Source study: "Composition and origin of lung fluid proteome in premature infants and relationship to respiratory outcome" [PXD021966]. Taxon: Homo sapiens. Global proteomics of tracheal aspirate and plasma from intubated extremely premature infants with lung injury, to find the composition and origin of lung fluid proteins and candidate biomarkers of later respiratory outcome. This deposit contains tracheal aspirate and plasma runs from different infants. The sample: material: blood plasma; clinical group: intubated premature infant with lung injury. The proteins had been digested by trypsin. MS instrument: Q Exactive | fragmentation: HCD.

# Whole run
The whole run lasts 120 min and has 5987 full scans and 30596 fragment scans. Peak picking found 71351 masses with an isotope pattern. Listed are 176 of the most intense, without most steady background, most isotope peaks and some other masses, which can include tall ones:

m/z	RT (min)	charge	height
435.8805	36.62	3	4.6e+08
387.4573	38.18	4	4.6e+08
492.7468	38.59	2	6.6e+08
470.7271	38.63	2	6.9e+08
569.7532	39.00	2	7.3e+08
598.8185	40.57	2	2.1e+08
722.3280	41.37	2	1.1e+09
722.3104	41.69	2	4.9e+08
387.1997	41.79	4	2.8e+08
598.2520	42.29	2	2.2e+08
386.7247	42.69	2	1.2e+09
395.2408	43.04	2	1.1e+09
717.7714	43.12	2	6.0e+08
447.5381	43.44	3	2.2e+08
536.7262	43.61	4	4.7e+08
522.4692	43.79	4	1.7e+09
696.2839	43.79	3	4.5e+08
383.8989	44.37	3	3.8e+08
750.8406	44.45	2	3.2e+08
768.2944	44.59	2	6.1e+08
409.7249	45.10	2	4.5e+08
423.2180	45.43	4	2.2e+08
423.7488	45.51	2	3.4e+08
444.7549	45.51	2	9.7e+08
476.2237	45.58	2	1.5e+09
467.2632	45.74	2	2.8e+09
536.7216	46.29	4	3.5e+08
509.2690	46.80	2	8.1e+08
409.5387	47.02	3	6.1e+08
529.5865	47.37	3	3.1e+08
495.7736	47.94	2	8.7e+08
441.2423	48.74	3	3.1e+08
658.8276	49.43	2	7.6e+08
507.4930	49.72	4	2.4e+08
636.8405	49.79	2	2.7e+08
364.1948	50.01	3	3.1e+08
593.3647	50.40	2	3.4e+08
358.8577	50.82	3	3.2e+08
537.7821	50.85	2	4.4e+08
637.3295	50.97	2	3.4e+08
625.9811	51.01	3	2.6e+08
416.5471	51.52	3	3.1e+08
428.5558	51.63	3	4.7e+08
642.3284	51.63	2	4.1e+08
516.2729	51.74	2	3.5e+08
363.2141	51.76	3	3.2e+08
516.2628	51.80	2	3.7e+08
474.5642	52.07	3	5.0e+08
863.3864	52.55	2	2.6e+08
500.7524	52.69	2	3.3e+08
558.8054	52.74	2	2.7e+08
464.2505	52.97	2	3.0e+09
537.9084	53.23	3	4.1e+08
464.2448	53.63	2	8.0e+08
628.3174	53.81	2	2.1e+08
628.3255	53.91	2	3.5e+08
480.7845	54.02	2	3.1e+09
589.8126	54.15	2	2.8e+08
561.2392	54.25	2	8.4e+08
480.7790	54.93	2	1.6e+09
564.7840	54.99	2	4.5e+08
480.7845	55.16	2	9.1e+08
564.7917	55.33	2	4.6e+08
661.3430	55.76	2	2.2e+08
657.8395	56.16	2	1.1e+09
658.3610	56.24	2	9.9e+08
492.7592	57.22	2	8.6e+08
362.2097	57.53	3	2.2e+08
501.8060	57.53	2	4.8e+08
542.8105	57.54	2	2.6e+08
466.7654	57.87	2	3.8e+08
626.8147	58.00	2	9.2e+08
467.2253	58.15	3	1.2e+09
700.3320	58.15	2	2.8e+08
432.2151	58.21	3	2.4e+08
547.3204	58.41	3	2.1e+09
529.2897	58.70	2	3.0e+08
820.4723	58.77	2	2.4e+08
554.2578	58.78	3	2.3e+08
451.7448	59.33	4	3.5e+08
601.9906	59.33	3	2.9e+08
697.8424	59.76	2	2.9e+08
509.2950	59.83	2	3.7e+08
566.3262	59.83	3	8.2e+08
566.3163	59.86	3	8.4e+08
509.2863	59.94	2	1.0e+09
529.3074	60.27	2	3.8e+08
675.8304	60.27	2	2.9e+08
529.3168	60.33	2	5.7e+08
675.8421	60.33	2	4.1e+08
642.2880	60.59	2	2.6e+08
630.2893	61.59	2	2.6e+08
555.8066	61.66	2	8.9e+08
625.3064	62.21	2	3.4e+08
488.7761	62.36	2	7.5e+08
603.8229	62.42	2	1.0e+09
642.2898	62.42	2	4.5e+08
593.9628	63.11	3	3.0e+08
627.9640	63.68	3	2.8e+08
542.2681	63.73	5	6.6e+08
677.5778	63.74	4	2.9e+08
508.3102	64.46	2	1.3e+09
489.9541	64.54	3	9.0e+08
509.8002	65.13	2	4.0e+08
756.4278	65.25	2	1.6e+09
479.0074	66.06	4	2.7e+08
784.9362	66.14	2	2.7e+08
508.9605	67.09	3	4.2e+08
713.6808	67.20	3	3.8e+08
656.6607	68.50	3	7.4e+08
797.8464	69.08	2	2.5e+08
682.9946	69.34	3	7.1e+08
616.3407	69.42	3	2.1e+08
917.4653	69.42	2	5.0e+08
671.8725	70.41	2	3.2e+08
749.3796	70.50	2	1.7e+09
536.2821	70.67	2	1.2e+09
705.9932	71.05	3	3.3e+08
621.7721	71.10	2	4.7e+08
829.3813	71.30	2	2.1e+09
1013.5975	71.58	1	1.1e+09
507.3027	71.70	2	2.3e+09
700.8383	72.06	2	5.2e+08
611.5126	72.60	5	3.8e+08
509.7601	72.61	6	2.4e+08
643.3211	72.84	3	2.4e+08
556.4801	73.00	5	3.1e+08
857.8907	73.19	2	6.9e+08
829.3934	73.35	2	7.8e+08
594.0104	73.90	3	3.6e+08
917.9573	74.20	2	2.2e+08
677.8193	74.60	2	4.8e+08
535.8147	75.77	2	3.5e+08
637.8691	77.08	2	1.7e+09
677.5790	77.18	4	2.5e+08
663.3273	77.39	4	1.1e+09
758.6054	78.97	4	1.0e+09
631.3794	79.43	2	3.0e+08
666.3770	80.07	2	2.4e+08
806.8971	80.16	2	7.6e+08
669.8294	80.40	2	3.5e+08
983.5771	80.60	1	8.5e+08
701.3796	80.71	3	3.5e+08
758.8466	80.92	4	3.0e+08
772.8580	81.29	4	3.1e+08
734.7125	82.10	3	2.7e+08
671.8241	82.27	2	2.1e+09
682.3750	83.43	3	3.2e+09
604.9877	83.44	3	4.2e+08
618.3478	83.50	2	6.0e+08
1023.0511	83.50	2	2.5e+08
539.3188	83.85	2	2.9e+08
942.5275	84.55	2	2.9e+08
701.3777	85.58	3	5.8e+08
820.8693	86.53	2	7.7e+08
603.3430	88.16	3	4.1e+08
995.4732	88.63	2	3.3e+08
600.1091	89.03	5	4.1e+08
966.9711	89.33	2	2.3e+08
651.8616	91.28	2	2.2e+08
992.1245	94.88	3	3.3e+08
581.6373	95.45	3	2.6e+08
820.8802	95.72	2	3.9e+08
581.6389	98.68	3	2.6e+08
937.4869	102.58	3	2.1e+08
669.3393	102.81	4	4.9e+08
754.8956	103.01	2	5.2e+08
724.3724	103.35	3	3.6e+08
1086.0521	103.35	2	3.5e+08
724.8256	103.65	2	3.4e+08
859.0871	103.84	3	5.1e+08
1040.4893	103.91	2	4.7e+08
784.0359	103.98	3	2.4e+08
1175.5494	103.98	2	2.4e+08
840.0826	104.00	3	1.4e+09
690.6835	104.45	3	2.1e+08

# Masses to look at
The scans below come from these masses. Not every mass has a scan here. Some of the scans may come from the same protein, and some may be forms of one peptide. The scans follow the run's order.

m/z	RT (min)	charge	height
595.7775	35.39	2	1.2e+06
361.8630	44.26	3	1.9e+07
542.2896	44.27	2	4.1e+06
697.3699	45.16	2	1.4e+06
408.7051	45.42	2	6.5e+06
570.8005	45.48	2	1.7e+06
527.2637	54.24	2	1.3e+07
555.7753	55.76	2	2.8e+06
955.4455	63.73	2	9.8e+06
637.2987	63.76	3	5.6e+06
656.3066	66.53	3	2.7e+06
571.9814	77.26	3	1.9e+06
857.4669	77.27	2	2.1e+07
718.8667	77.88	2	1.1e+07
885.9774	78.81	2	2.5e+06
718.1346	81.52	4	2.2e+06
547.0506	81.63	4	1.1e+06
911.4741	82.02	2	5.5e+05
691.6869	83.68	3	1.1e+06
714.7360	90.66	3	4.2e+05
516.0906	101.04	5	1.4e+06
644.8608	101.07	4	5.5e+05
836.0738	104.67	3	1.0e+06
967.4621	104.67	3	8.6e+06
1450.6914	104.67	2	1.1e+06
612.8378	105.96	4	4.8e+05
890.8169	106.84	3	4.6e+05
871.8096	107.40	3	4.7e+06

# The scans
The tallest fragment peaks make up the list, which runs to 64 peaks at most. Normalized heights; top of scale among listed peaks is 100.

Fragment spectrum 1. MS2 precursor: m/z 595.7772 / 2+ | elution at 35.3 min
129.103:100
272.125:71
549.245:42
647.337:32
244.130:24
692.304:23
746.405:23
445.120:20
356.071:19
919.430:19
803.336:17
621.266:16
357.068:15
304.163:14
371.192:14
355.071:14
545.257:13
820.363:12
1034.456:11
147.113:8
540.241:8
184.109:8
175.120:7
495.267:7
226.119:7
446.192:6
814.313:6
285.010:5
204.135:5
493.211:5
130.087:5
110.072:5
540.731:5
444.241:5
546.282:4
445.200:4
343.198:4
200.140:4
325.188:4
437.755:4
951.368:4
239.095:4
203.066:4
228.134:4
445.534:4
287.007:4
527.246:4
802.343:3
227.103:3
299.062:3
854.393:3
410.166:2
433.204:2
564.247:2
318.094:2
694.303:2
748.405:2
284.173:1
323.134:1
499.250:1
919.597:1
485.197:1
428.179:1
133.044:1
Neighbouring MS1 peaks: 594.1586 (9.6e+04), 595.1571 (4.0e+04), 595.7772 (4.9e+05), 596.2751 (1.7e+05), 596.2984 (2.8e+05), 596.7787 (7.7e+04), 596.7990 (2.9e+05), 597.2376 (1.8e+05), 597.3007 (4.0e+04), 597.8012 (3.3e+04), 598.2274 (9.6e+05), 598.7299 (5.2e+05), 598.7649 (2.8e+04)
Ion assignments:
147.11: y1 +K
204.14: y2 +G
493.21: y4 +C[Carbamidomethyl]E
564.25: y5 +A
621.27: y6 +G
692.30: y7 +A
820.36: y8 +Q
919.43: y9 +V
1034.46: y10 +D
272.13: b2 +[Carbamidomethyl]-VD
371.19: b3 +V
499.25: b4 +Q
130.09: y1-NH3
803.34: y8-NH3
129.10: a1
244.13: a2
343.20: a3
200.14: internal VQ-CO
228.13: internal VQ
133.04: imm C(cam)
What it could be:
- [Carbamidomethyl]-VDVQAGAC[Carbamidomethyl]EGK 85%
- none of these 15%

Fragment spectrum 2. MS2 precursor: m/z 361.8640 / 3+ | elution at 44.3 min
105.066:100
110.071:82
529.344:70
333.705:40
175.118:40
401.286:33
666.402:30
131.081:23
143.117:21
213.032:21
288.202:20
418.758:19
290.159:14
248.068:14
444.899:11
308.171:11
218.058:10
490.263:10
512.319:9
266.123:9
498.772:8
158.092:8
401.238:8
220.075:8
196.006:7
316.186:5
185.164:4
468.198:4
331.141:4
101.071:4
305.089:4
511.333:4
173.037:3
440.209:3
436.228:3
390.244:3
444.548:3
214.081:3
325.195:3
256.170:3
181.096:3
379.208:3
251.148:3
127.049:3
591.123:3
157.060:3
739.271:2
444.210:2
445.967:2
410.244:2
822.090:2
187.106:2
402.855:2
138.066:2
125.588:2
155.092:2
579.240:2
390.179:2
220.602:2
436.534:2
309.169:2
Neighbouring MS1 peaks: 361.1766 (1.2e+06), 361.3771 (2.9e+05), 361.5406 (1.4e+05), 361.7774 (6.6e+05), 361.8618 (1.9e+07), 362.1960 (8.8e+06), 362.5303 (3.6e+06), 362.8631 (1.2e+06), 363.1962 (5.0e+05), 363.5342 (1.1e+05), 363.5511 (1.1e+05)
Ion assignments:
175.12: y1 +R
288.20: y2 +L
401.29: y3 +L
529.34: y4 +Q
666.40: y5 +H
333.71: y5^2
390.24: y6^2 +L
418.76: y7^2 +G
498.77: y8^2 +C[Carbamidomethyl]
248.07: b2 +SC[Carbamidomethyl]
305.09: b3 +G
158.09: y1-NH3
511.33: y4-H2O
512.32: y4-NH3
325.20: y5-NH3^2
410.24: y7-NH3^2
490.26: y8-NH3^2
390.18: b7-NH3^2
220.08: a2
218.06: internal C[Carbamidomethyl]G
251.15: internal LH
266.12: internal HQ
308.17: internal GLH
331.14: internal C[Carbamidomethyl]GL
379.21: internal LHQ
436.23: internal GLHQ
468.20: internal C[Carbamidomethyl]GLH
101.07: imm Q
110.07: imm H
What it could be:
- SC[Carbamidomethyl]GLHQLLR 99%

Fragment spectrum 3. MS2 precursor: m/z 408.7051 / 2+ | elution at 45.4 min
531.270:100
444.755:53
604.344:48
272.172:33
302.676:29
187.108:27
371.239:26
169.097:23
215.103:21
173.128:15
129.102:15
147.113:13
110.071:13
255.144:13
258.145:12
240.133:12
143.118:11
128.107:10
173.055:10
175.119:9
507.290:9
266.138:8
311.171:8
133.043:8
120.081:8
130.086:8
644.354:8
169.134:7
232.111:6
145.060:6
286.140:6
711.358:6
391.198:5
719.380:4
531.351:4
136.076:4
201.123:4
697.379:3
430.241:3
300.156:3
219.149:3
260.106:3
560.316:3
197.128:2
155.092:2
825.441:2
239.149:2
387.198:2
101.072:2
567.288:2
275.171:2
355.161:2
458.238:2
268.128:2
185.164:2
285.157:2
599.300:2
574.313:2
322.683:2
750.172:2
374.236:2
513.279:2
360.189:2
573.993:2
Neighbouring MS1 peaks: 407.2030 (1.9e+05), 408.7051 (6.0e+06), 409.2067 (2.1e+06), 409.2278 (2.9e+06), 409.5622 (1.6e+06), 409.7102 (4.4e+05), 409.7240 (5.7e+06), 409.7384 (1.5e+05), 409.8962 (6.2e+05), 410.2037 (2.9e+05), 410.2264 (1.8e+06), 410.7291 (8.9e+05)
Ion assignments:
175.12: y1 +R
272.17: y2 +P
371.24: y3 +V
531.27: y4 +C[Carbamidomethyl]
266.14: y4^2
644.35: y5 +L
322.68: y5^2
173.06: b2 +DG
286.14: b3 +L
255.14: y2-NH3
268.13: b3-H2O
145.06: a2
258.15: a3
133.04: imm C(cam)
What it could be:
- DGLC[Carbamidomethyl]VPR 95%

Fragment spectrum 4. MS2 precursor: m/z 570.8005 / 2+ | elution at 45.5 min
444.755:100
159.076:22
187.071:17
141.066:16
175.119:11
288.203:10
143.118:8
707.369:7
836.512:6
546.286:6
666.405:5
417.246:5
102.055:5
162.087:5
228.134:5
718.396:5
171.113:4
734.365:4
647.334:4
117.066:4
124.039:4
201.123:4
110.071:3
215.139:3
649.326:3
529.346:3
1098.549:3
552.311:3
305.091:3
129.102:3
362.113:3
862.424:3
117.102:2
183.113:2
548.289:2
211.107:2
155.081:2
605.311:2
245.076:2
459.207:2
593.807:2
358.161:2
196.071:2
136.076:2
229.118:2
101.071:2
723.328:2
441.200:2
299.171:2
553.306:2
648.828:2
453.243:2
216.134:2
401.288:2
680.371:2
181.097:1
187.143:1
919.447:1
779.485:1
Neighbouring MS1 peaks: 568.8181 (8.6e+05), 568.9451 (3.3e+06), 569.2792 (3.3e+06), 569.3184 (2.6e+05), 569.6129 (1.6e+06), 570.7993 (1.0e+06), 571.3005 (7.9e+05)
Ion assignments:
175.12: y1 +R
288.20: y2 +L
401.29: y3 +L
529.35: y4 +Q
666.41: y5 +H
779.49: y6 +L
836.51: y7 +G
305.09: b2 +[Carbamidomethyl]-SC[Carbamidomethyl]
362.11: b3 +G
117.07: a1
101.07: imm Q
110.07: imm H
What it could be:
- [Carbamidomethyl]-SC[Carbamidomethyl]GLHQLLR 40%
- none of these 60%

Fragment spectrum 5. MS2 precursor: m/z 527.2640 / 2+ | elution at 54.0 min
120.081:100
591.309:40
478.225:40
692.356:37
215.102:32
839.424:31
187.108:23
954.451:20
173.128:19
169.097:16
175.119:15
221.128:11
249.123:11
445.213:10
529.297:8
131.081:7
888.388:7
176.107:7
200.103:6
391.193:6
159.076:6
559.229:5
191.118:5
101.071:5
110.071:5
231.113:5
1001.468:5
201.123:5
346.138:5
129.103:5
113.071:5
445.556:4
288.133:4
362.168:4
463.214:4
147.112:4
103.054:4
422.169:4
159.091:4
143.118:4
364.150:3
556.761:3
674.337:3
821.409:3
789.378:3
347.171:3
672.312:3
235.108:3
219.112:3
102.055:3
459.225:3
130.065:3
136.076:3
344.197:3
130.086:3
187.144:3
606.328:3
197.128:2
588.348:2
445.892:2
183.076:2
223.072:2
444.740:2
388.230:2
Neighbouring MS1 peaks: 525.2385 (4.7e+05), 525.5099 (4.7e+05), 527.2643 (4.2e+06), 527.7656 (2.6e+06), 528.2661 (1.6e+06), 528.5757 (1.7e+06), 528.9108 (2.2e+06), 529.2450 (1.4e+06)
Ion assignments:
175.12: y1 +R
391.19: y3 +SE
478.23: y4 +S
591.31: y5 +L
692.36: y6 +T
839.42: y7 +F
954.45: y8 +D
215.10: b2 +VD
362.17: b3 +F
463.21: b4 +T
821.41: y7-H2O
187.11: a2
173.13: internal LS-CO
201.12: internal LS
221.13: internal FT-CO
231.11: internal FT-H2O
249.12: internal FT
346.14: internal DFT-H2O
364.15: internal DFT
102.06: imm E
120.08: imm F
What it could be:
- VDFTLSSER 99%

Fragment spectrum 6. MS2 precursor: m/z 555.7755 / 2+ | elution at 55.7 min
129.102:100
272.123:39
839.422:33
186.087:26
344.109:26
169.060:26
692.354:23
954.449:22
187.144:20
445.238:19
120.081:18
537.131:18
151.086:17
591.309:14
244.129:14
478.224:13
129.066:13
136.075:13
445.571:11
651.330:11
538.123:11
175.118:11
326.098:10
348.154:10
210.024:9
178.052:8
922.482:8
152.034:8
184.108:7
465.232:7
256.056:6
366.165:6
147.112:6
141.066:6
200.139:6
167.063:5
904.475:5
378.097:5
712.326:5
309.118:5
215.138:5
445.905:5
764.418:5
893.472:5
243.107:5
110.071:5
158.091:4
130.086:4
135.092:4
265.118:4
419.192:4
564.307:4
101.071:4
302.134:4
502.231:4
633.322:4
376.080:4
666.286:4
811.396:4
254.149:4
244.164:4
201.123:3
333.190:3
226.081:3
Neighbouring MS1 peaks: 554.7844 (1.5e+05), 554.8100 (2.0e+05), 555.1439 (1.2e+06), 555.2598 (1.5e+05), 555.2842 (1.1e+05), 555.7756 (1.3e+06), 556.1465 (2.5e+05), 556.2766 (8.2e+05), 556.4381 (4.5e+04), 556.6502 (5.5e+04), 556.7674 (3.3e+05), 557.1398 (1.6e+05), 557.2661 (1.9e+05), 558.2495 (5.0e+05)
Against scan 5, this peptide measures about 57.02 Da heavier. The peaks in common include that scan's y1, y4, y5, y6, y7 and y8. Moved by the same mass: that scan's b2 to 272.12, b3 to 419.19.
Ion assignments:
175.12: y1 +R
478.22: y4 +SSE
591.31: y5 +L
692.35: y6 +T
839.42: y7 +F
954.45: y8 +D
272.12: b2 +[Carbamidomethyl]-VD
419.19: b3 +F
633.32: b5 +TL
158.09: y1-NH3
502.23: b4-H2O
129.10: a1
244.13: a2
187.14: internal TL-CO
201.12: internal LS
215.14: internal TL
120.08: imm F
What it could be:
- [Carbamidomethyl]-VDFTLSSER 85%
- none of these 15%

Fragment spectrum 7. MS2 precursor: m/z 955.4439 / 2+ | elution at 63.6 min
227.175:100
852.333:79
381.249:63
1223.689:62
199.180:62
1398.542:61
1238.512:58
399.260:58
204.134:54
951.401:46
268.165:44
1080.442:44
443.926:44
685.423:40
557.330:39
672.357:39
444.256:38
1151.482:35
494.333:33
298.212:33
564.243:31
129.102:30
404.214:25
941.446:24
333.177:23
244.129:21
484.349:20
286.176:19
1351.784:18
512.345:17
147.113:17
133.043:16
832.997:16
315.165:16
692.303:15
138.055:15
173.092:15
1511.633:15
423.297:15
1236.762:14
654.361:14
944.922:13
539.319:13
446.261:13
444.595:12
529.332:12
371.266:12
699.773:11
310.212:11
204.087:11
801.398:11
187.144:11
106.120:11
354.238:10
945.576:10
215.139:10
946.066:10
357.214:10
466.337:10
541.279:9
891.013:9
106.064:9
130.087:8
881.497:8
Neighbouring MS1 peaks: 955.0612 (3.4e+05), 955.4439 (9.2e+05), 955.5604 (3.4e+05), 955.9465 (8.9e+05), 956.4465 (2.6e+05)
Ion assignments:
147.11: y1 +K
204.13: y2 +G
333.18: y3 +E
404.21: y4 +A
564.24: y5 +C[Carbamidomethyl]
692.30: y6 +Q
852.33: y7 +C[Carbamidomethyl]
951.40: y8 +V
1080.44: y9 +E
1151.48: y10 +A
1238.51: y11 +S
1398.54: y12 +C[Carbamidomethyl]
699.77: y12^2
1511.63: y13 +L
227.18: b2 +LL
298.21: b3 +A
399.26: b4 +T
512.35: b5 +L
129.10: y1-H2O
130.09: y1-NH3
315.17: y3-H2O
381.25: b4-H2O
494.33: b5-H2O
654.36: b6-H2O
199.18: a2
371.27: a4
484.35: a5
173.09: internal AT
187.14: internal TL-CO
215.14: internal TL
268.17: internal LAT-H2O
286.18: internal LAT
133.04: imm C(cam)
What it could be:
- LLATLC[Carbamidomethyl]SAEVC[Carbamidomethyl]QC[Carbamidomethyl]AEGK 99%

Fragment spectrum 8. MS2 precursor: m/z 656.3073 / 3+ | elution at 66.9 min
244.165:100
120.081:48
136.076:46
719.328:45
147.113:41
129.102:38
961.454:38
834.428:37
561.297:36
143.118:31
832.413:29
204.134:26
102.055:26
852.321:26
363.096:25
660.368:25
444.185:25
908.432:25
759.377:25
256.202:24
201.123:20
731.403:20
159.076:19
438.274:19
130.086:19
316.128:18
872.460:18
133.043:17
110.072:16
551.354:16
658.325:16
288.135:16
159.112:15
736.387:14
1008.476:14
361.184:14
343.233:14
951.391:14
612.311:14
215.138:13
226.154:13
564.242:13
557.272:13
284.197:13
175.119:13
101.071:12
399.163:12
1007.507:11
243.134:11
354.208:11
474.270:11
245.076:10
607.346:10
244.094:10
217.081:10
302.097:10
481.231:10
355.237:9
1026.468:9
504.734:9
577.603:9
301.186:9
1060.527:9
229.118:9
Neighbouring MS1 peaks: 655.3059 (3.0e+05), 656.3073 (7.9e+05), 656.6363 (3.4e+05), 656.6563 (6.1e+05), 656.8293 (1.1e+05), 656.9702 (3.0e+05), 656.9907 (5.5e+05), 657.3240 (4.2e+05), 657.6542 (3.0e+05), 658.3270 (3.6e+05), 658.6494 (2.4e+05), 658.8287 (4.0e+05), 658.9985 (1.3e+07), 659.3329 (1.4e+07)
Ion assignments:
147.11: y1 +K
204.13: y2 +G
564.24: y5 +C[Carbamidomethyl]AE
852.32: y7 +C[Carbamidomethyl]Q
951.39: y8 +V
284.20: b2 +[Carbamidomethyl]-LL
355.24: b3 +A
129.10: y1-H2O
130.09: y1-NH3
438.27: b4-H2O
551.35: b5-H2O
143.12: a1
256.20: a2
101.07: imm Q
102.06: imm E
133.04: imm C(cam)
What it could be:
- [Carbamidomethyl]-LLATLC[Carbamidomethyl]SAEVC[Carbamidomethyl]QC[Carbamidomethyl]AEGK 35%
- none of these 65%

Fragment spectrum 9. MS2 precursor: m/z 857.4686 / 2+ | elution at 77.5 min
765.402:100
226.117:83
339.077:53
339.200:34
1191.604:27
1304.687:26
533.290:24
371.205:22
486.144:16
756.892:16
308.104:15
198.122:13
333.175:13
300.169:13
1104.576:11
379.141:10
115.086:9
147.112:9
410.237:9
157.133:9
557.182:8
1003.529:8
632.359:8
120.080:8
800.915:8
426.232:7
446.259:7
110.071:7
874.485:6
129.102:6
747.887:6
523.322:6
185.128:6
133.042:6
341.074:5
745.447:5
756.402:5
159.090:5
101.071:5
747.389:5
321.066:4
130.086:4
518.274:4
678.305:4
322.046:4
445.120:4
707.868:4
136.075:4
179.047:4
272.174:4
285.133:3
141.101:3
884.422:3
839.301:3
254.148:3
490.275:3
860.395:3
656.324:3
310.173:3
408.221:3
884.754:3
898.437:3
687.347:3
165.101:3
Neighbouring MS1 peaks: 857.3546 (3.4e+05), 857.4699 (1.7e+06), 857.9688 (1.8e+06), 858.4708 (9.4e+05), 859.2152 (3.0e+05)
Ion assignments:
147.11: y1 +K
333.18: y3 +GE
446.26: y4 +L
533.29: y5 +S
632.36: y6 +V
745.45: y7 +L
874.49: y8 +E
1003.53: y9 +E
1104.58: y10 +T
1191.60: y11 +S
1304.69: y12 +L
765.40: y14^2 +PQ
800.92: y15^2 +A
185.13: b2 +IA
410.24: b4 +PQ
523.32: b5 +L
129.10: y1-H2O
130.09: y1-NH3
707.87: y13-H2O^2
756.40: y14-H2O^2
756.89: y14-NH3^2
157.13: a2
198.12: internal PQ-CO
226.12: internal PQ
339.20: internal PQL
426.23: internal PQLS
656.32: internal PQLSTE
101.07: imm Q
What it could be:
- IAPQLSTEELVSLGEK 99%

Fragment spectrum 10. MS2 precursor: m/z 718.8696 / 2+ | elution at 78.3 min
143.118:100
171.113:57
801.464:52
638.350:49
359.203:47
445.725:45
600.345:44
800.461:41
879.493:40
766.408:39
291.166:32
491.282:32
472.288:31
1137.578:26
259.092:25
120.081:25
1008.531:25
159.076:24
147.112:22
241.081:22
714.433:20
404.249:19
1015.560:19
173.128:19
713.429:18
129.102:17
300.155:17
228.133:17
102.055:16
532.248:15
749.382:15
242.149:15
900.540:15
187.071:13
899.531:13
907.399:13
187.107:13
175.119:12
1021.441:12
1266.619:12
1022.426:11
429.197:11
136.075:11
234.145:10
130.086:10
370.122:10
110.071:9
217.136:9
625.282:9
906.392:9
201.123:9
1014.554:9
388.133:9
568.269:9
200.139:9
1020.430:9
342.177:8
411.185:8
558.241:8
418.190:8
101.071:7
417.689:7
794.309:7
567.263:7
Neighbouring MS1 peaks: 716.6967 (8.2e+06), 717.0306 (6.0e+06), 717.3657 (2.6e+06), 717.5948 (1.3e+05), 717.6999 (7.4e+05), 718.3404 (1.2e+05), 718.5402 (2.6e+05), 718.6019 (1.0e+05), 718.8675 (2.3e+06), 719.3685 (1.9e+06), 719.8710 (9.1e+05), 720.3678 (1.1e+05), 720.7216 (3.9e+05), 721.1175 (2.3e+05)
Ion assignments:
147.11: y1 +K
234.15: y2 +S
291.17: y3 +G
404.25: y4 +L
491.28: y5 +S
638.35: y6 +F
766.41: y7 +Q
879.49: y8 +L
1008.53: y9 +E
1137.58: y10 +E
1266.62: y11 +E
171.11: b2 +GL
300.16: b3 +E
429.20: b4 +E
558.24: b5 +E
129.10: y1-H2O
130.09: y1-NH3
749.38: y7-NH3
411.19: b4-H2O
143.12: a2
173.13: internal SL-CO
201.12: internal SL
241.08: internal EE-H2O
242.15: internal LQ
259.09: internal EE
370.12: internal EEE-H2O
388.13: internal EEE
101.07: imm Q
102.06: imm E
120.08: imm F
What it could be:
- GLEEELQFSLGSK 99%

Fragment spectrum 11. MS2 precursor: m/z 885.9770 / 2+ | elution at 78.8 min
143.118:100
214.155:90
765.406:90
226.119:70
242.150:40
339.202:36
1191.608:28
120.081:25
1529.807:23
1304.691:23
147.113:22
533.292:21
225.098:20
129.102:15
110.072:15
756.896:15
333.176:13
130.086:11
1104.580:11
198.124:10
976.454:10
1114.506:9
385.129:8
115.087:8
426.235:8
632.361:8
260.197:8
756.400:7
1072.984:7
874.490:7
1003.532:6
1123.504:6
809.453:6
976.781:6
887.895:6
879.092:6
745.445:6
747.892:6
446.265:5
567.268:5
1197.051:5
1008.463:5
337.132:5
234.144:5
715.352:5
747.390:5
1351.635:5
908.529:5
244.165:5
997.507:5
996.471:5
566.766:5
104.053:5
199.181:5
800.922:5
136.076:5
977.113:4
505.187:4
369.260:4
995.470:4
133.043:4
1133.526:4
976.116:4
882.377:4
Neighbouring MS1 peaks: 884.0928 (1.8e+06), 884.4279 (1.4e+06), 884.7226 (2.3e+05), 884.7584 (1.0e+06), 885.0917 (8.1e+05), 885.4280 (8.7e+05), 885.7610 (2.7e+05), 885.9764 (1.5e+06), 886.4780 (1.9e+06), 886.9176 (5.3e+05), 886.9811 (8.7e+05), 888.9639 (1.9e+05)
Compared with scan 9, this peptide measures about 57.02 Da heavier. Shared peaks include scan 9's y7, y8, y9, y10, y11, y12, y14^2 and y15^2. Moved by the same mass: that scan's b2 to 242.15.
Ion assignments:
147.11: y1 +K
333.18: y3 +GE
446.27: y4 +L
533.29: y5 +S
632.36: y6 +V
745.45: y7 +L
874.49: y8 +E
1003.53: y9 +E
1104.58: y10 +T
1191.61: y11 +S
1304.69: y12 +L
1529.81: y14 +PQ
765.41: y14^2
800.92: y15^2 +A
242.15: b2 +[Carbamidomethyl]-IA
339.20: b3 +P
129.10: y1-H2O
130.09: y1-NH3
756.40: y14-H2O^2
756.90: y14-NH3^2
143.12: a1
214.16: a2
198.12: internal PQ-CO
226.12: internal PQ
426.24: internal PQLS
What it could be:
- [Carbamidomethyl]-IAPQLSTEELVSLGEK 90%

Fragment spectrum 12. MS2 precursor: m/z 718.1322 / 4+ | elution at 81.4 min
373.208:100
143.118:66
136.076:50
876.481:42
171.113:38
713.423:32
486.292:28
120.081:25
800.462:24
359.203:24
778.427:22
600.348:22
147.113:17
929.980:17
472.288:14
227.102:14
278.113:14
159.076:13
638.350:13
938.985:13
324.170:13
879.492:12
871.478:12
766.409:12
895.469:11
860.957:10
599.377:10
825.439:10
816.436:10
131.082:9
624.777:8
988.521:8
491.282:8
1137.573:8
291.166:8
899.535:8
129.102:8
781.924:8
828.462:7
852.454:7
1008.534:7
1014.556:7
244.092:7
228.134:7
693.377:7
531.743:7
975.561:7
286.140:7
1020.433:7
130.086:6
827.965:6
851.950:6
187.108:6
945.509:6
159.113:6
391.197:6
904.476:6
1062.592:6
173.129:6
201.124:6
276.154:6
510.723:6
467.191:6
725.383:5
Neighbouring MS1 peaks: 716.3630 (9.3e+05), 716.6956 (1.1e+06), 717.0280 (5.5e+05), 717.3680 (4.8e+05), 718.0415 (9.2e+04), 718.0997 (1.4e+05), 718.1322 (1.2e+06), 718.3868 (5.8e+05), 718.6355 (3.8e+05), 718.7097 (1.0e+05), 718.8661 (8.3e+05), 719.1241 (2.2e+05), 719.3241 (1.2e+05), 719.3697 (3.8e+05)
Ion assignments:
147.11: y1 +K
291.17: y3 +GS
491.28: y5 +SL
638.35: y6 +F
766.41: y7 +Q
879.49: y8 +L
1008.53: y9 +E
1137.57: y10 +E
129.10: y1-H2O
130.09: y1-NH3
120.08: imm F
What it could be:
- SHALQLNNRQIRGLEEELQFSLGSK picked at isotope +2 25%
- SHALQLNN[Deamidated]RQIRGLEEELQFSLGSK picked at isotope +1 25%
- SHALQLN[Deamidated]NRQIRGLEEELQFSLGSK picked at isotope +1 20%
- SHALQ[Deamidated]LNNRQIRGLEEELQFSLGSK picked at isotope +1 10%
- none of these 20%
A deamidated peptide is hard to tell from a heavier isotope of the unmodified one.

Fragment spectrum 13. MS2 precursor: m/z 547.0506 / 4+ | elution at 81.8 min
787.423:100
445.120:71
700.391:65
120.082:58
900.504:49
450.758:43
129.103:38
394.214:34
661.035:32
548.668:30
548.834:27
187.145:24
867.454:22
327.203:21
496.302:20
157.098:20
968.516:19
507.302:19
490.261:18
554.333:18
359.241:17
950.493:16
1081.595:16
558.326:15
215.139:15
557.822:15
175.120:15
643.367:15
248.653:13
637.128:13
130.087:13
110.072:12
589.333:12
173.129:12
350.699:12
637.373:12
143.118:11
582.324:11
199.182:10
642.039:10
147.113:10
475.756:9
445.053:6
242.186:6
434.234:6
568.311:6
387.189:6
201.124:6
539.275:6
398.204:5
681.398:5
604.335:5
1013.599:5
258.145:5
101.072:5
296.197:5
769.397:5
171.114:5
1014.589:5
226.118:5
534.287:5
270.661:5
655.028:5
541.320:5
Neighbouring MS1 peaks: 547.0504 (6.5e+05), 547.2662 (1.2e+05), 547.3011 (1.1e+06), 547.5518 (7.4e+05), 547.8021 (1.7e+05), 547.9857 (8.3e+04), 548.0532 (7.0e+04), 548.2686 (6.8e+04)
Ion assignments:
175.12: y1 +R
359.24: y3 +AL
496.30: y4 +H
248.65: y4^2
643.37: y5 +F
700.39: y6 +G
350.70: y6^2
787.42: y7 +S
394.21: y7^2
900.50: y8 +L
450.76: y8^2
1013.60: y9 +L
507.30: y9^2
557.82: y10^2 +T
157.10: b1 +[Carbamidomethyl]-V
327.20: b3 +GL
129.10: a1
143.12: internal GL-CO
171.11: internal GL
173.13: internal LS-CO
187.15: internal TL-CO
201.12: internal LS
215.14: internal TL
258.15: internal GLS
387.19: internal ADVT
110.07: imm H
120.08: imm F
558.33: y10^2 isotope
What it could be:
- [Carbamidomethyl]-VGLSGMAIADVTLLSGFHALR 70%
- none of these 30%

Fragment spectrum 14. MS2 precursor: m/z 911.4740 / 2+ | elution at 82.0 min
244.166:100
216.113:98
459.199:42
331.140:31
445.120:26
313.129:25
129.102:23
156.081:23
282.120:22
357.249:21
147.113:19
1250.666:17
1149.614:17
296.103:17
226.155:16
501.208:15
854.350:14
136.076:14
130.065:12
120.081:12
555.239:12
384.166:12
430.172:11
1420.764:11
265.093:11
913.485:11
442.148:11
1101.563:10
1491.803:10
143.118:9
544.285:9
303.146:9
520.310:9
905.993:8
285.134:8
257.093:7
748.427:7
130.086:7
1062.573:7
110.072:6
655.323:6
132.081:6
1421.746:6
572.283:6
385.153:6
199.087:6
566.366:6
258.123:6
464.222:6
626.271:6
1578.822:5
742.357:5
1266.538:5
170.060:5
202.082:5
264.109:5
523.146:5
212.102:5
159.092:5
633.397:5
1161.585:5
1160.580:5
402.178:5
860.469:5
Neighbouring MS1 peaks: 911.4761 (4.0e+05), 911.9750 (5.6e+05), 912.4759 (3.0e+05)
Ion assignments:
147.11: y1 +K
244.17: y2 +P
357.25: y3 +I
520.31: y4 +Y
633.40: y5 +L
748.43: y6 +D
1062.57: y9 +SQV
1149.61: y10 +S
1250.67: y11 +T
1420.76: y13 +GL
1491.80: y14 +A
331.14: b2 +[Carbamidomethyl]-WS
402.18: b3 +A
459.20: b4 +G
572.28: b5 +L
129.10: y1-H2O
130.09: y1-NH3
226.16: y2-H2O
313.13: b2-H2O
384.17: b3-H2O
655.32: b6-H2O
742.36: b7-H2O
216.11: a1
303.15: a2
544.29: a5
136.08: imm Y
159.09: imm W
What it could be:
- [Carbamidomethyl]-WSAGLTSSQVDLYIPK 70%
- none of these 30%

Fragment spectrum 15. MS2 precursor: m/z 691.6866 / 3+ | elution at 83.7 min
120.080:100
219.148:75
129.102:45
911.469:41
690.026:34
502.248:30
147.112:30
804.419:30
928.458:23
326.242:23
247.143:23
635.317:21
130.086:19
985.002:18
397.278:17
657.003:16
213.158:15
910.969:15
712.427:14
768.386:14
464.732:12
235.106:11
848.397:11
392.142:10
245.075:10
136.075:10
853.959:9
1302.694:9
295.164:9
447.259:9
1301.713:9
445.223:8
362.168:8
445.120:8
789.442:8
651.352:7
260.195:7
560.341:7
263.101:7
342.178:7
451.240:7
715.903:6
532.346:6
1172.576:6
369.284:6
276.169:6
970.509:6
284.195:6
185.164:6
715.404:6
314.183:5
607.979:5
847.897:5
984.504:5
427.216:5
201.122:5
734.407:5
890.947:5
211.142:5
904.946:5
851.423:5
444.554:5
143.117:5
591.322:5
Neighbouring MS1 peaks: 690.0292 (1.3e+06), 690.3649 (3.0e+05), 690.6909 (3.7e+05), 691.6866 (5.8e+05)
Ion assignments:
147.11: y1 +K
502.25: y4 +PEE
928.46: y8
464.73: y8^2
1172.58: y10 +PF
635.32: y11^2 +P
804.42: b7
451.24: b8^2 +P
129.10: y1-H2O
130.09: y1-NH3
342.18: internal PPF
427.22: internal PTLD
120.08: imm F
What it could be:
- KSD[Carbamidomethyl]VGFLPPFPTLDPEEK 30%
- none of these 70%

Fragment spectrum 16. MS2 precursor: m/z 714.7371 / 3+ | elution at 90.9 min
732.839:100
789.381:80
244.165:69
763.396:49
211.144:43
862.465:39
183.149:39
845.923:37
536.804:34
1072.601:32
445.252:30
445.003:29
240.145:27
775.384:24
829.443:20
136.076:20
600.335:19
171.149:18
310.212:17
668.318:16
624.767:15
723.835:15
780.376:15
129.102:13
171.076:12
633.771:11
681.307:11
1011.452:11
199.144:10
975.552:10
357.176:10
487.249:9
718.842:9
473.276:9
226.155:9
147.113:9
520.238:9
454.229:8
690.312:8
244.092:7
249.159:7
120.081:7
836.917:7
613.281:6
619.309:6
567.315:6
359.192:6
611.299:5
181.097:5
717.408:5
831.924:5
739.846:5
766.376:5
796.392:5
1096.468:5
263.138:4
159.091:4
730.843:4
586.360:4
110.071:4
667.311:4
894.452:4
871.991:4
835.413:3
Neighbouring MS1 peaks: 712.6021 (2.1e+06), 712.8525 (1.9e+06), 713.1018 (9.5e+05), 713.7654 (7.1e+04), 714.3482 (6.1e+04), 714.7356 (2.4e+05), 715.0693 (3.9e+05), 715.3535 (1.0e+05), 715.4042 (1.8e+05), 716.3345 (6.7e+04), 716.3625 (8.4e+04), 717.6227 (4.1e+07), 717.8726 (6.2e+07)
Ion assignments:
147.11: y1 +K
129.10: y1-H2O
110.07: imm H
136.08: imm Y
What it could be:
- [Carbamidomethyl]-ASAGLLGAHAAAITAYALTLTK 10%
- NWAANRPPNTYVKLTLRK 10%
- ASAGLLGAH[Carbamidomethyl]AAAITAYALTLTK 5%
- none of these 75%

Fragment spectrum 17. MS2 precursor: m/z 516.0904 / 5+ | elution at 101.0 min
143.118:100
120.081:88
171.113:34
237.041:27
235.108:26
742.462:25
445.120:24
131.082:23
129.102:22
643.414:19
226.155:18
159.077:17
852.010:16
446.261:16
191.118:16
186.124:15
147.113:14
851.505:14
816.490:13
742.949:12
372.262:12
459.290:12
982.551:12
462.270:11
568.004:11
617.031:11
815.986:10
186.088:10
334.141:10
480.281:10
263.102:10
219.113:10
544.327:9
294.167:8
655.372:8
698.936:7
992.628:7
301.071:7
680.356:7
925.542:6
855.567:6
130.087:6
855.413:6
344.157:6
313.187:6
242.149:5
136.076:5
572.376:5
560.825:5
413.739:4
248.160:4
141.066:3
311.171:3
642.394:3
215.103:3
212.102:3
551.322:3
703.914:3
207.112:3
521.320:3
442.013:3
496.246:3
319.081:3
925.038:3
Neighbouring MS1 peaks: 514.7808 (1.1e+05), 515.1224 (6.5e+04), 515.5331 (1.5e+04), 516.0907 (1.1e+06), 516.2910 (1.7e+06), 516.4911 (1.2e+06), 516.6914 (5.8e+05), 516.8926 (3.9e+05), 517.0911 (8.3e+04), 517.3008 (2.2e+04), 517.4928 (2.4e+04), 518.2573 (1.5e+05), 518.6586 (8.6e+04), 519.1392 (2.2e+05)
Ion assignments:
147.11: y1 +K
372.26: y3 +PK
459.29: y4 +S
572.38: y5 +L
643.41: y6 +A
855.57: y8 +LV
992.63: y9 +H
642.39: y11^2 +YK
698.94: y12^2 +L
742.46: y13^2 +S
815.99: y14^2 +F
544.33: y14^3
851.51: y15^2 +A
568.00: y15^3
925.04: y16^2 +F
617.03: y16^3
982.55: y17^2 +D
655.37: y17^3
171.11: b2 +GL
242.15: b3 +A
129.10: y1-H2O
130.09: y1-NH3
311.17: b4-H2O
496.25: b6-H2O
143.12: a2
131.08: internal AS-CO
141.07: internal AS-H2O
159.08: internal AS
186.09: internal AN
191.12: internal FA-CO
207.11: internal FS-CO
215.10: internal VD
219.11: internal FA
226.16: internal PK
235.11: internal FS
263.10: internal DF
313.19: internal SPK
334.14: internal DFA
344.16: internal ASAN
120.08: imm F
136.08: imm Y
816.49: y14^2 isotope
852.01: y15^2 isotope
What it could be:
- GLASANVDFAFSLYKHLVALSPKK 99%

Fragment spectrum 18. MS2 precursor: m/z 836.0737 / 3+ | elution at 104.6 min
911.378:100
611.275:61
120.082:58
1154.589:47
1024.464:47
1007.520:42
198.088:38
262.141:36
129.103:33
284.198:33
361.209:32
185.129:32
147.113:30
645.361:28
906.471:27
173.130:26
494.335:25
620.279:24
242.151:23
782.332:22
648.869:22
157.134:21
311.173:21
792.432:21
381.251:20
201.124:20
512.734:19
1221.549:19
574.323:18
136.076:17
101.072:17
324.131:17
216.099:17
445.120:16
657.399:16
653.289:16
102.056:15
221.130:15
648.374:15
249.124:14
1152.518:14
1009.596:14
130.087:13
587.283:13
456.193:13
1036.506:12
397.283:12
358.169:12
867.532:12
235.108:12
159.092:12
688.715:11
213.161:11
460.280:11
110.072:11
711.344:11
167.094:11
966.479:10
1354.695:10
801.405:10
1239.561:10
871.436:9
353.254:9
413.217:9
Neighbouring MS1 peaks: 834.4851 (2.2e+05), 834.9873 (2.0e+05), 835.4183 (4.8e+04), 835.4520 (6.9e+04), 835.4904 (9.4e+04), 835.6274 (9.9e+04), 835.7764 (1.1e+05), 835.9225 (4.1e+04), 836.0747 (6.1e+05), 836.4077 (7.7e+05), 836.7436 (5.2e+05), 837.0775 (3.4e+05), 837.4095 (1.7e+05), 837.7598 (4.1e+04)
Ion assignments:
147.11: y1 +K
262.14: y2 +D
361.21: y3 +V
460.28: y4 +V
574.32: y5 +N
645.36: y6 +A
792.43: y7 +F
906.47: y8 +N
1007.52: y9 +T
1154.59: y10 +F
1354.70: y12 +SL
324.13: b2 +H[Carbamidomethyl]E
653.29: b5 +LTD
782.33: b6 +E
911.38: b7 +E
456.19: b7^2
1024.46: b8 +L
512.73: b8^2
1152.52: b9 +Q
1239.56: b10 +S
620.28: b10^2
129.10: y1-H2O
130.09: y1-NH3
1221.55: b10-H2O
611.28: b10-H2O^2
167.09: a1
173.13: internal SL-CO
198.09: internal QS-H2O
201.12: internal SL
216.10: internal QS
221.13: internal FT-CO
242.15: internal LQ
249.12: internal FT
101.07: imm Q
102.06: imm E
110.07: imm H
120.08: imm F
What it could be:
- H[Carbamidomethyl]ELTDEELQSLFTNFANVVDK 50%
- HE[Carbamidomethyl]LTDEELQSLFTNFANVVDK 15%
- [Carbamidomethyl]-HELTDEELQSLFTNFANVVDK 10%
- none of these 25%
The doubt is over which residue is modified.

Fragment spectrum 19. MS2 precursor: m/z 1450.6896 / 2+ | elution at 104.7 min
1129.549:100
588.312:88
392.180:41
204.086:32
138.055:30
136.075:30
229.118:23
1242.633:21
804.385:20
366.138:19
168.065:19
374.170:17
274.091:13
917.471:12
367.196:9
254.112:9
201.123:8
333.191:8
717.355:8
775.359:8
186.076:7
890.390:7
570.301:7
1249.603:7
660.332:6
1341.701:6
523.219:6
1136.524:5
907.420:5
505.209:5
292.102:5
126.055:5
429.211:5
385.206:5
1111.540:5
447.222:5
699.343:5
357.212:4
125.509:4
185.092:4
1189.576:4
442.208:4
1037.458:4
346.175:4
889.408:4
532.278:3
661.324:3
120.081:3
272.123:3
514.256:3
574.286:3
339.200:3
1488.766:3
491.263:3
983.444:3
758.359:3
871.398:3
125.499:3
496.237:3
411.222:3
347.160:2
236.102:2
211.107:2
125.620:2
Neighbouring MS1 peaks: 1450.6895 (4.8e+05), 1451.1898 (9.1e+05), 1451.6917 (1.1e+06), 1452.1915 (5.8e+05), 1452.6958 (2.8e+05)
Ion assignments:
333.19: y2 +WK
491.26: y4 +GT
588.31: y5 +P
717.36: y6 +E
804.39: y7 +S
917.47: y8 +I
1129.55: y10 +PD
1242.63: y11 +I
1341.70: y12 +V
1488.77: y13 +F
1189.58: y21^2
229.12: b2 +EV
392.18: b3 +Y
523.22: b4 +M
907.42: b8
570.30: y5-H2O
699.34: y6-H2O
1111.54: y10-H2O
211.11: b2-H2O
374.17: b3-H2O
505.21: b4-H2O
889.41: b8-H2O
201.12: a2
185.09: internal PS
254.11: internal PSS-H2O
272.12: internal PSS
385.21: internal PSSI
442.21: internal PGTW
532.28: internal PSSIF
660.33: internal PSSIFQ
120.08: imm F
136.08: imm Y
What it could be:
- EVYMPSSIFQDDFVIPDISEPGTWK 99%

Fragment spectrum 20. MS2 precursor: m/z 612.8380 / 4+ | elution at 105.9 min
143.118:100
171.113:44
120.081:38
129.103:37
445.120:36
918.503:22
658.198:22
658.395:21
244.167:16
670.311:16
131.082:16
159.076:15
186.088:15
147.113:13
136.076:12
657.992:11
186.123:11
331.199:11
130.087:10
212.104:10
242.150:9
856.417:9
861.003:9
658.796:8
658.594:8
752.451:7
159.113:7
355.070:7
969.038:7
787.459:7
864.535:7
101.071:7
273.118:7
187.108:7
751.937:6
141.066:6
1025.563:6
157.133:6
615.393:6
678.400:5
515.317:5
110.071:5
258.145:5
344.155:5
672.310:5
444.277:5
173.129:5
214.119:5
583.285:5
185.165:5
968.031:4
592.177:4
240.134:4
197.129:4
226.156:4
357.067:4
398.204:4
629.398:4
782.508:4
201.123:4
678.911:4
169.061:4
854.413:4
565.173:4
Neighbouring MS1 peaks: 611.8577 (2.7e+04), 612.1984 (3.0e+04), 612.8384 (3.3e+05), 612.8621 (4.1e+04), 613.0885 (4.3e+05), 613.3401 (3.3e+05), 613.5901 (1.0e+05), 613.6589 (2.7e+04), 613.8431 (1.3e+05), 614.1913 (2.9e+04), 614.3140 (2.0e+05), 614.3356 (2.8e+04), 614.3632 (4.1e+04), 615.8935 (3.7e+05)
Compared with scan 17, this peptide measures about 128.09 Da lighter. The peaks in common include scan 17's b2, b3 and y1. Moved by the same mass: that scan's y3 to 244.17 (y2 here), y4 to 331.20 (y3 here), y5 to 444.28 (y4 here), y6 to 515.32 (y5 here), y9 to 864.54 (y8 here).
Ion assignments:
147.11: y1 +K
244.17: y2 +P
331.20: y3 +S
444.28: y4 +L
515.32: y5 +A
864.54: y8 +HLV
678.40: y12^2
751.94: y13^2 +F
787.46: y14^2 +A
861.00: y15^2 +F
918.50: y16^2 +D
968.03: y17^2 +V
171.11: b2 +GL
242.15: b3 +A
129.10: y1-H2O
130.09: y1-NH3
226.16: y2-H2O
143.12: a2
131.08: internal AS-CO
141.07: internal AS-H2O
159.08: internal AS
173.13: internal SL-CO
186.09: internal AN
186.12: internal NV-CO
201.12: internal SL
214.12: internal NV
273.12: internal SAN
344.16: internal ASAN
110.07: imm H
120.08: imm F
136.08: imm Y
What it could be:
- GLASANVDFAFSLYKHLVALSPK 99%

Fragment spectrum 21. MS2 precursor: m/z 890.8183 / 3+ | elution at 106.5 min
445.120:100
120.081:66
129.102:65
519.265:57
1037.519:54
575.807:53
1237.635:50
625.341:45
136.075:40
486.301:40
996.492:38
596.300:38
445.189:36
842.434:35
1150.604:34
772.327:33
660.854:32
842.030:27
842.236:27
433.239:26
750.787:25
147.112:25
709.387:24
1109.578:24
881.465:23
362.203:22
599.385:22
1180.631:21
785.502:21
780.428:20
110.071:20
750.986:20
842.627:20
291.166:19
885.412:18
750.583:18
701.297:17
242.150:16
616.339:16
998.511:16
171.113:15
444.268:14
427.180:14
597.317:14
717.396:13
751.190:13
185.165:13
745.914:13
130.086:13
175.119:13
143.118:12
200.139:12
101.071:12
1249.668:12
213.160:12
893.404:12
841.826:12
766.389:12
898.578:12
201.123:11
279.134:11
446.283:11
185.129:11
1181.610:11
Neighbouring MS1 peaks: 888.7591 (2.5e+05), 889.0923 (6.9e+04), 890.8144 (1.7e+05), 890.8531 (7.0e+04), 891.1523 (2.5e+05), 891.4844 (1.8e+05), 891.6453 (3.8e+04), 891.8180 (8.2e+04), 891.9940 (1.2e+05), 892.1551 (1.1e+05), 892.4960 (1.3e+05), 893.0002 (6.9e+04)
Ion assignments:
147.11: y1 +K
291.17: y3 +GS
362.20: y4 +A
433.24: y5 +A
596.30: y6 +Y
709.39: y7 +L
780.43: y8 +A
881.47: y9 +T
996.49: y10 +D
1109.58: y11 +L
1180.63: y12 +A
1237.64: y13 +G
1037.52: b9
519.27: b9^2
1150.60: b10 +L
575.81: b10^2
1249.67: b11 +V
625.34: b11^2
660.85: b12^2 +A
717.40: b13^2 +L
745.91: b14^2 +G
129.10: y1-H2O
130.09: y1-NH3
616.34: b11-H2O^2
143.12: internal VA-CO
171.11: internal VA
185.13: internal LA
185.17: internal LV-CO
201.12: internal SL
213.16: internal LV
242.15: internal ALG
110.07: imm H
136.08: imm Y
What it could be:
- LH[Carbamidomethyl]LETDSLALVALGALDTALYAAGSK 45%
- [Carbamidomethyl]-LHLETDSLALVALGALDTALYAAGSK 25%
- LHLE[Carbamidomethyl]TDSLALVALGALDTALYAAGSK 5%
- none of these 25%
The doubt is over which residue is modified.

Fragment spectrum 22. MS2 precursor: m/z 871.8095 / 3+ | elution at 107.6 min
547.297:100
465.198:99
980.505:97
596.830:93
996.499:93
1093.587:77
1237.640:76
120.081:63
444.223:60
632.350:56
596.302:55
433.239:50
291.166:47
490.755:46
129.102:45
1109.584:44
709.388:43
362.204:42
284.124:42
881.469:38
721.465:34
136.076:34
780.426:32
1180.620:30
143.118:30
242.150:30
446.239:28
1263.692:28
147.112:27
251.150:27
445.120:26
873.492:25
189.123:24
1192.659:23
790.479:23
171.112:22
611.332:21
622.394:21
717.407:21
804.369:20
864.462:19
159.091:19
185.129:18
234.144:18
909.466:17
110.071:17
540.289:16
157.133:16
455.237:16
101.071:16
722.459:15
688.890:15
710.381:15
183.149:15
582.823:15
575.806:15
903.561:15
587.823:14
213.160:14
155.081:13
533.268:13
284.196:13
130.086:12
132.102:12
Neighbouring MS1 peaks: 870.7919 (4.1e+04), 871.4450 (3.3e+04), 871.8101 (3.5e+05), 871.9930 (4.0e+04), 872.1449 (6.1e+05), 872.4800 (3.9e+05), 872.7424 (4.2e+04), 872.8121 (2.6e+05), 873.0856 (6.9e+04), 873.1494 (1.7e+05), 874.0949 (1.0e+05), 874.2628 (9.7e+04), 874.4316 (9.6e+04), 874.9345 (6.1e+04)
Ion assignments:
147.11: y1 +K
234.14: y2 +S
291.17: y3 +G
362.20: y4 +A
433.24: y5 +A
596.30: y6 +Y
709.39: y7 +L
780.43: y8 +A
881.47: y9 +T
996.50: y10 +D
1109.58: y11 +L
1180.62: y12 +A
1237.64: y13 +G
251.15: b2 +LH
909.47: b8
455.24: b8^2
980.51: b9 +A
490.76: b9^2
1093.59: b10 +L
547.30: b10^2
1192.66: b11 +V
596.83: b11^2
1263.69: b12 +A
632.35: b12^2
688.89: b13^2 +L
717.41: b14^2 +G
129.10: y1-H2O
130.09: y1-NH3
587.82: b11-H2O^2
143.12: internal VA-CO
157.13: internal LA-CO
171.11: internal VA
185.13: internal LA
213.16: internal LV
242.15: internal ALG
284.20: internal ALV
110.07: imm H
136.08: imm Y
What it could be:
- LHLETDSLALVALGALDTALYAAGSK 99%

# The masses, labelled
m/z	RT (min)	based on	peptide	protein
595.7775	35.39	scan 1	[Carbamidomethyl]-VDVQAGAC[Carbamidomethyl]EGK	C4B (or a close relative)
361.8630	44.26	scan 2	SC[Carbamidomethyl]GLHQLLR	C4B (or a close relative)
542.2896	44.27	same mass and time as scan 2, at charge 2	SC[Carbamidomethyl]GLHQLLR	C4B (or a close relative)
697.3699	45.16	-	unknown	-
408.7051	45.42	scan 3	DGLC[Carbamidomethyl]VPR	APOM
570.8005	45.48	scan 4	[Carbamidomethyl]-SC[Carbamidomethyl]GLHQLLR (only a guess)	C4B (or a close relative), if the peptide is right
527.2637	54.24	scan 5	VDFTLSSER	C4B (or a close relative)
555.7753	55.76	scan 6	[Carbamidomethyl]-VDFTLSSER	C4B (or a close relative)
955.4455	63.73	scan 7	LLATLC[Carbamidomethyl]SAEVC[Carbamidomethyl]QC[Carbamidomethyl]AEGK	C4B (or a close relative)
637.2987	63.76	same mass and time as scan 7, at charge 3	LLATLC[Carbamidomethyl]SAEVC[Carbamidomethyl]QC[Carbamidomethyl]AEGK	C4B (or a close relative)
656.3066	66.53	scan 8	[Carbamidomethyl]-LLATLC[Carbamidomethyl]SAEVC[Carbamidomethyl]QC[Carbamidomethyl]AEGK (only a guess)	C4B (or a close relative), if the peptide is right
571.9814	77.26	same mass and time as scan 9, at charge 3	IAPQLSTEELVSLGEK	AFM
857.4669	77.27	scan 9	IAPQLSTEELVSLGEK	AFM
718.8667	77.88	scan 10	GLEEELQFSLGSK	C4B (or a close relative)
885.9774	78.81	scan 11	[Carbamidomethyl]-IAPQLSTEELVSLGEK	AFM
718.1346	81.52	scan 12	SHALQLNNRQIRGLEEELQFSLGSK picked at isotope +2 (uncertain)	C4B (or a close relative)
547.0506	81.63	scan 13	[Carbamidomethyl]-VGLSGMAIADVTLLSGFHALR (uncertain)	C4B (or a close relative), if the peptide is right
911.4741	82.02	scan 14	[Carbamidomethyl]-WSAGLTSSQVDLYIPK (uncertain)	SERPINA6, if the peptide is right
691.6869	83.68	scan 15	KSD[Carbamidomethyl]VGFLPPFPTLDPEEK (only a guess)	AFM, if the peptide is right
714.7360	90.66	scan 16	[Carbamidomethyl]-ASAGLLGAHAAAITAYALTLTK (only a guess)	C4B (or a close relative), if the peptide is right
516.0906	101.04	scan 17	GLASANVDFAFSLYKHLVALSPKK	SERPINA6
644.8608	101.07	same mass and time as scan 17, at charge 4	GLASANVDFAFSLYKHLVALSPKK	SERPINA6
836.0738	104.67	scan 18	H[Carbamidomethyl]ELTDEELQSLFTNFANVVDK (uncertain)	AFM, if the peptide is right
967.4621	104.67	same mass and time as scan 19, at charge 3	EVYMPSSIFQDDFVIPDISEPGTWK	C4B (or a close relative)
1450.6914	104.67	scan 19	EVYMPSSIFQDDFVIPDISEPGTWK	C4B (or a close relative)
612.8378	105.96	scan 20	GLASANVDFAFSLYKHLVALSPK	SERPINA6
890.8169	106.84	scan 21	LH[Carbamidomethyl]LETDSLALVALGALDTALYAAGSK (only a guess)	C4B (or a close relative), if the peptide is right
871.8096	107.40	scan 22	LHLETDSLALVALGALDTALYAAGSK	C4B (or a close relative)

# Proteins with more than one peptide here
- Scans 1, 2, 5, 6, 7, 10, 12, 19 and 22: 8 peptides of Complement C4-B (C4B, P0C0L5). These scans cover residues 72-80, 96-104, 190-214, 560-570, 589-614, 1341-1365 and 1578-1594 of its 1744 residues. Each could also come from a close relative. Scans 4, 8, 13, 16 and 21 may belong here too.
- Scans 17 and 20: 2 peptides of Corticosteroid-binding globulin (SERPINA6, P08185). These scans cover residues 38-61 of its 405 residues. Scan 14 may belong here too.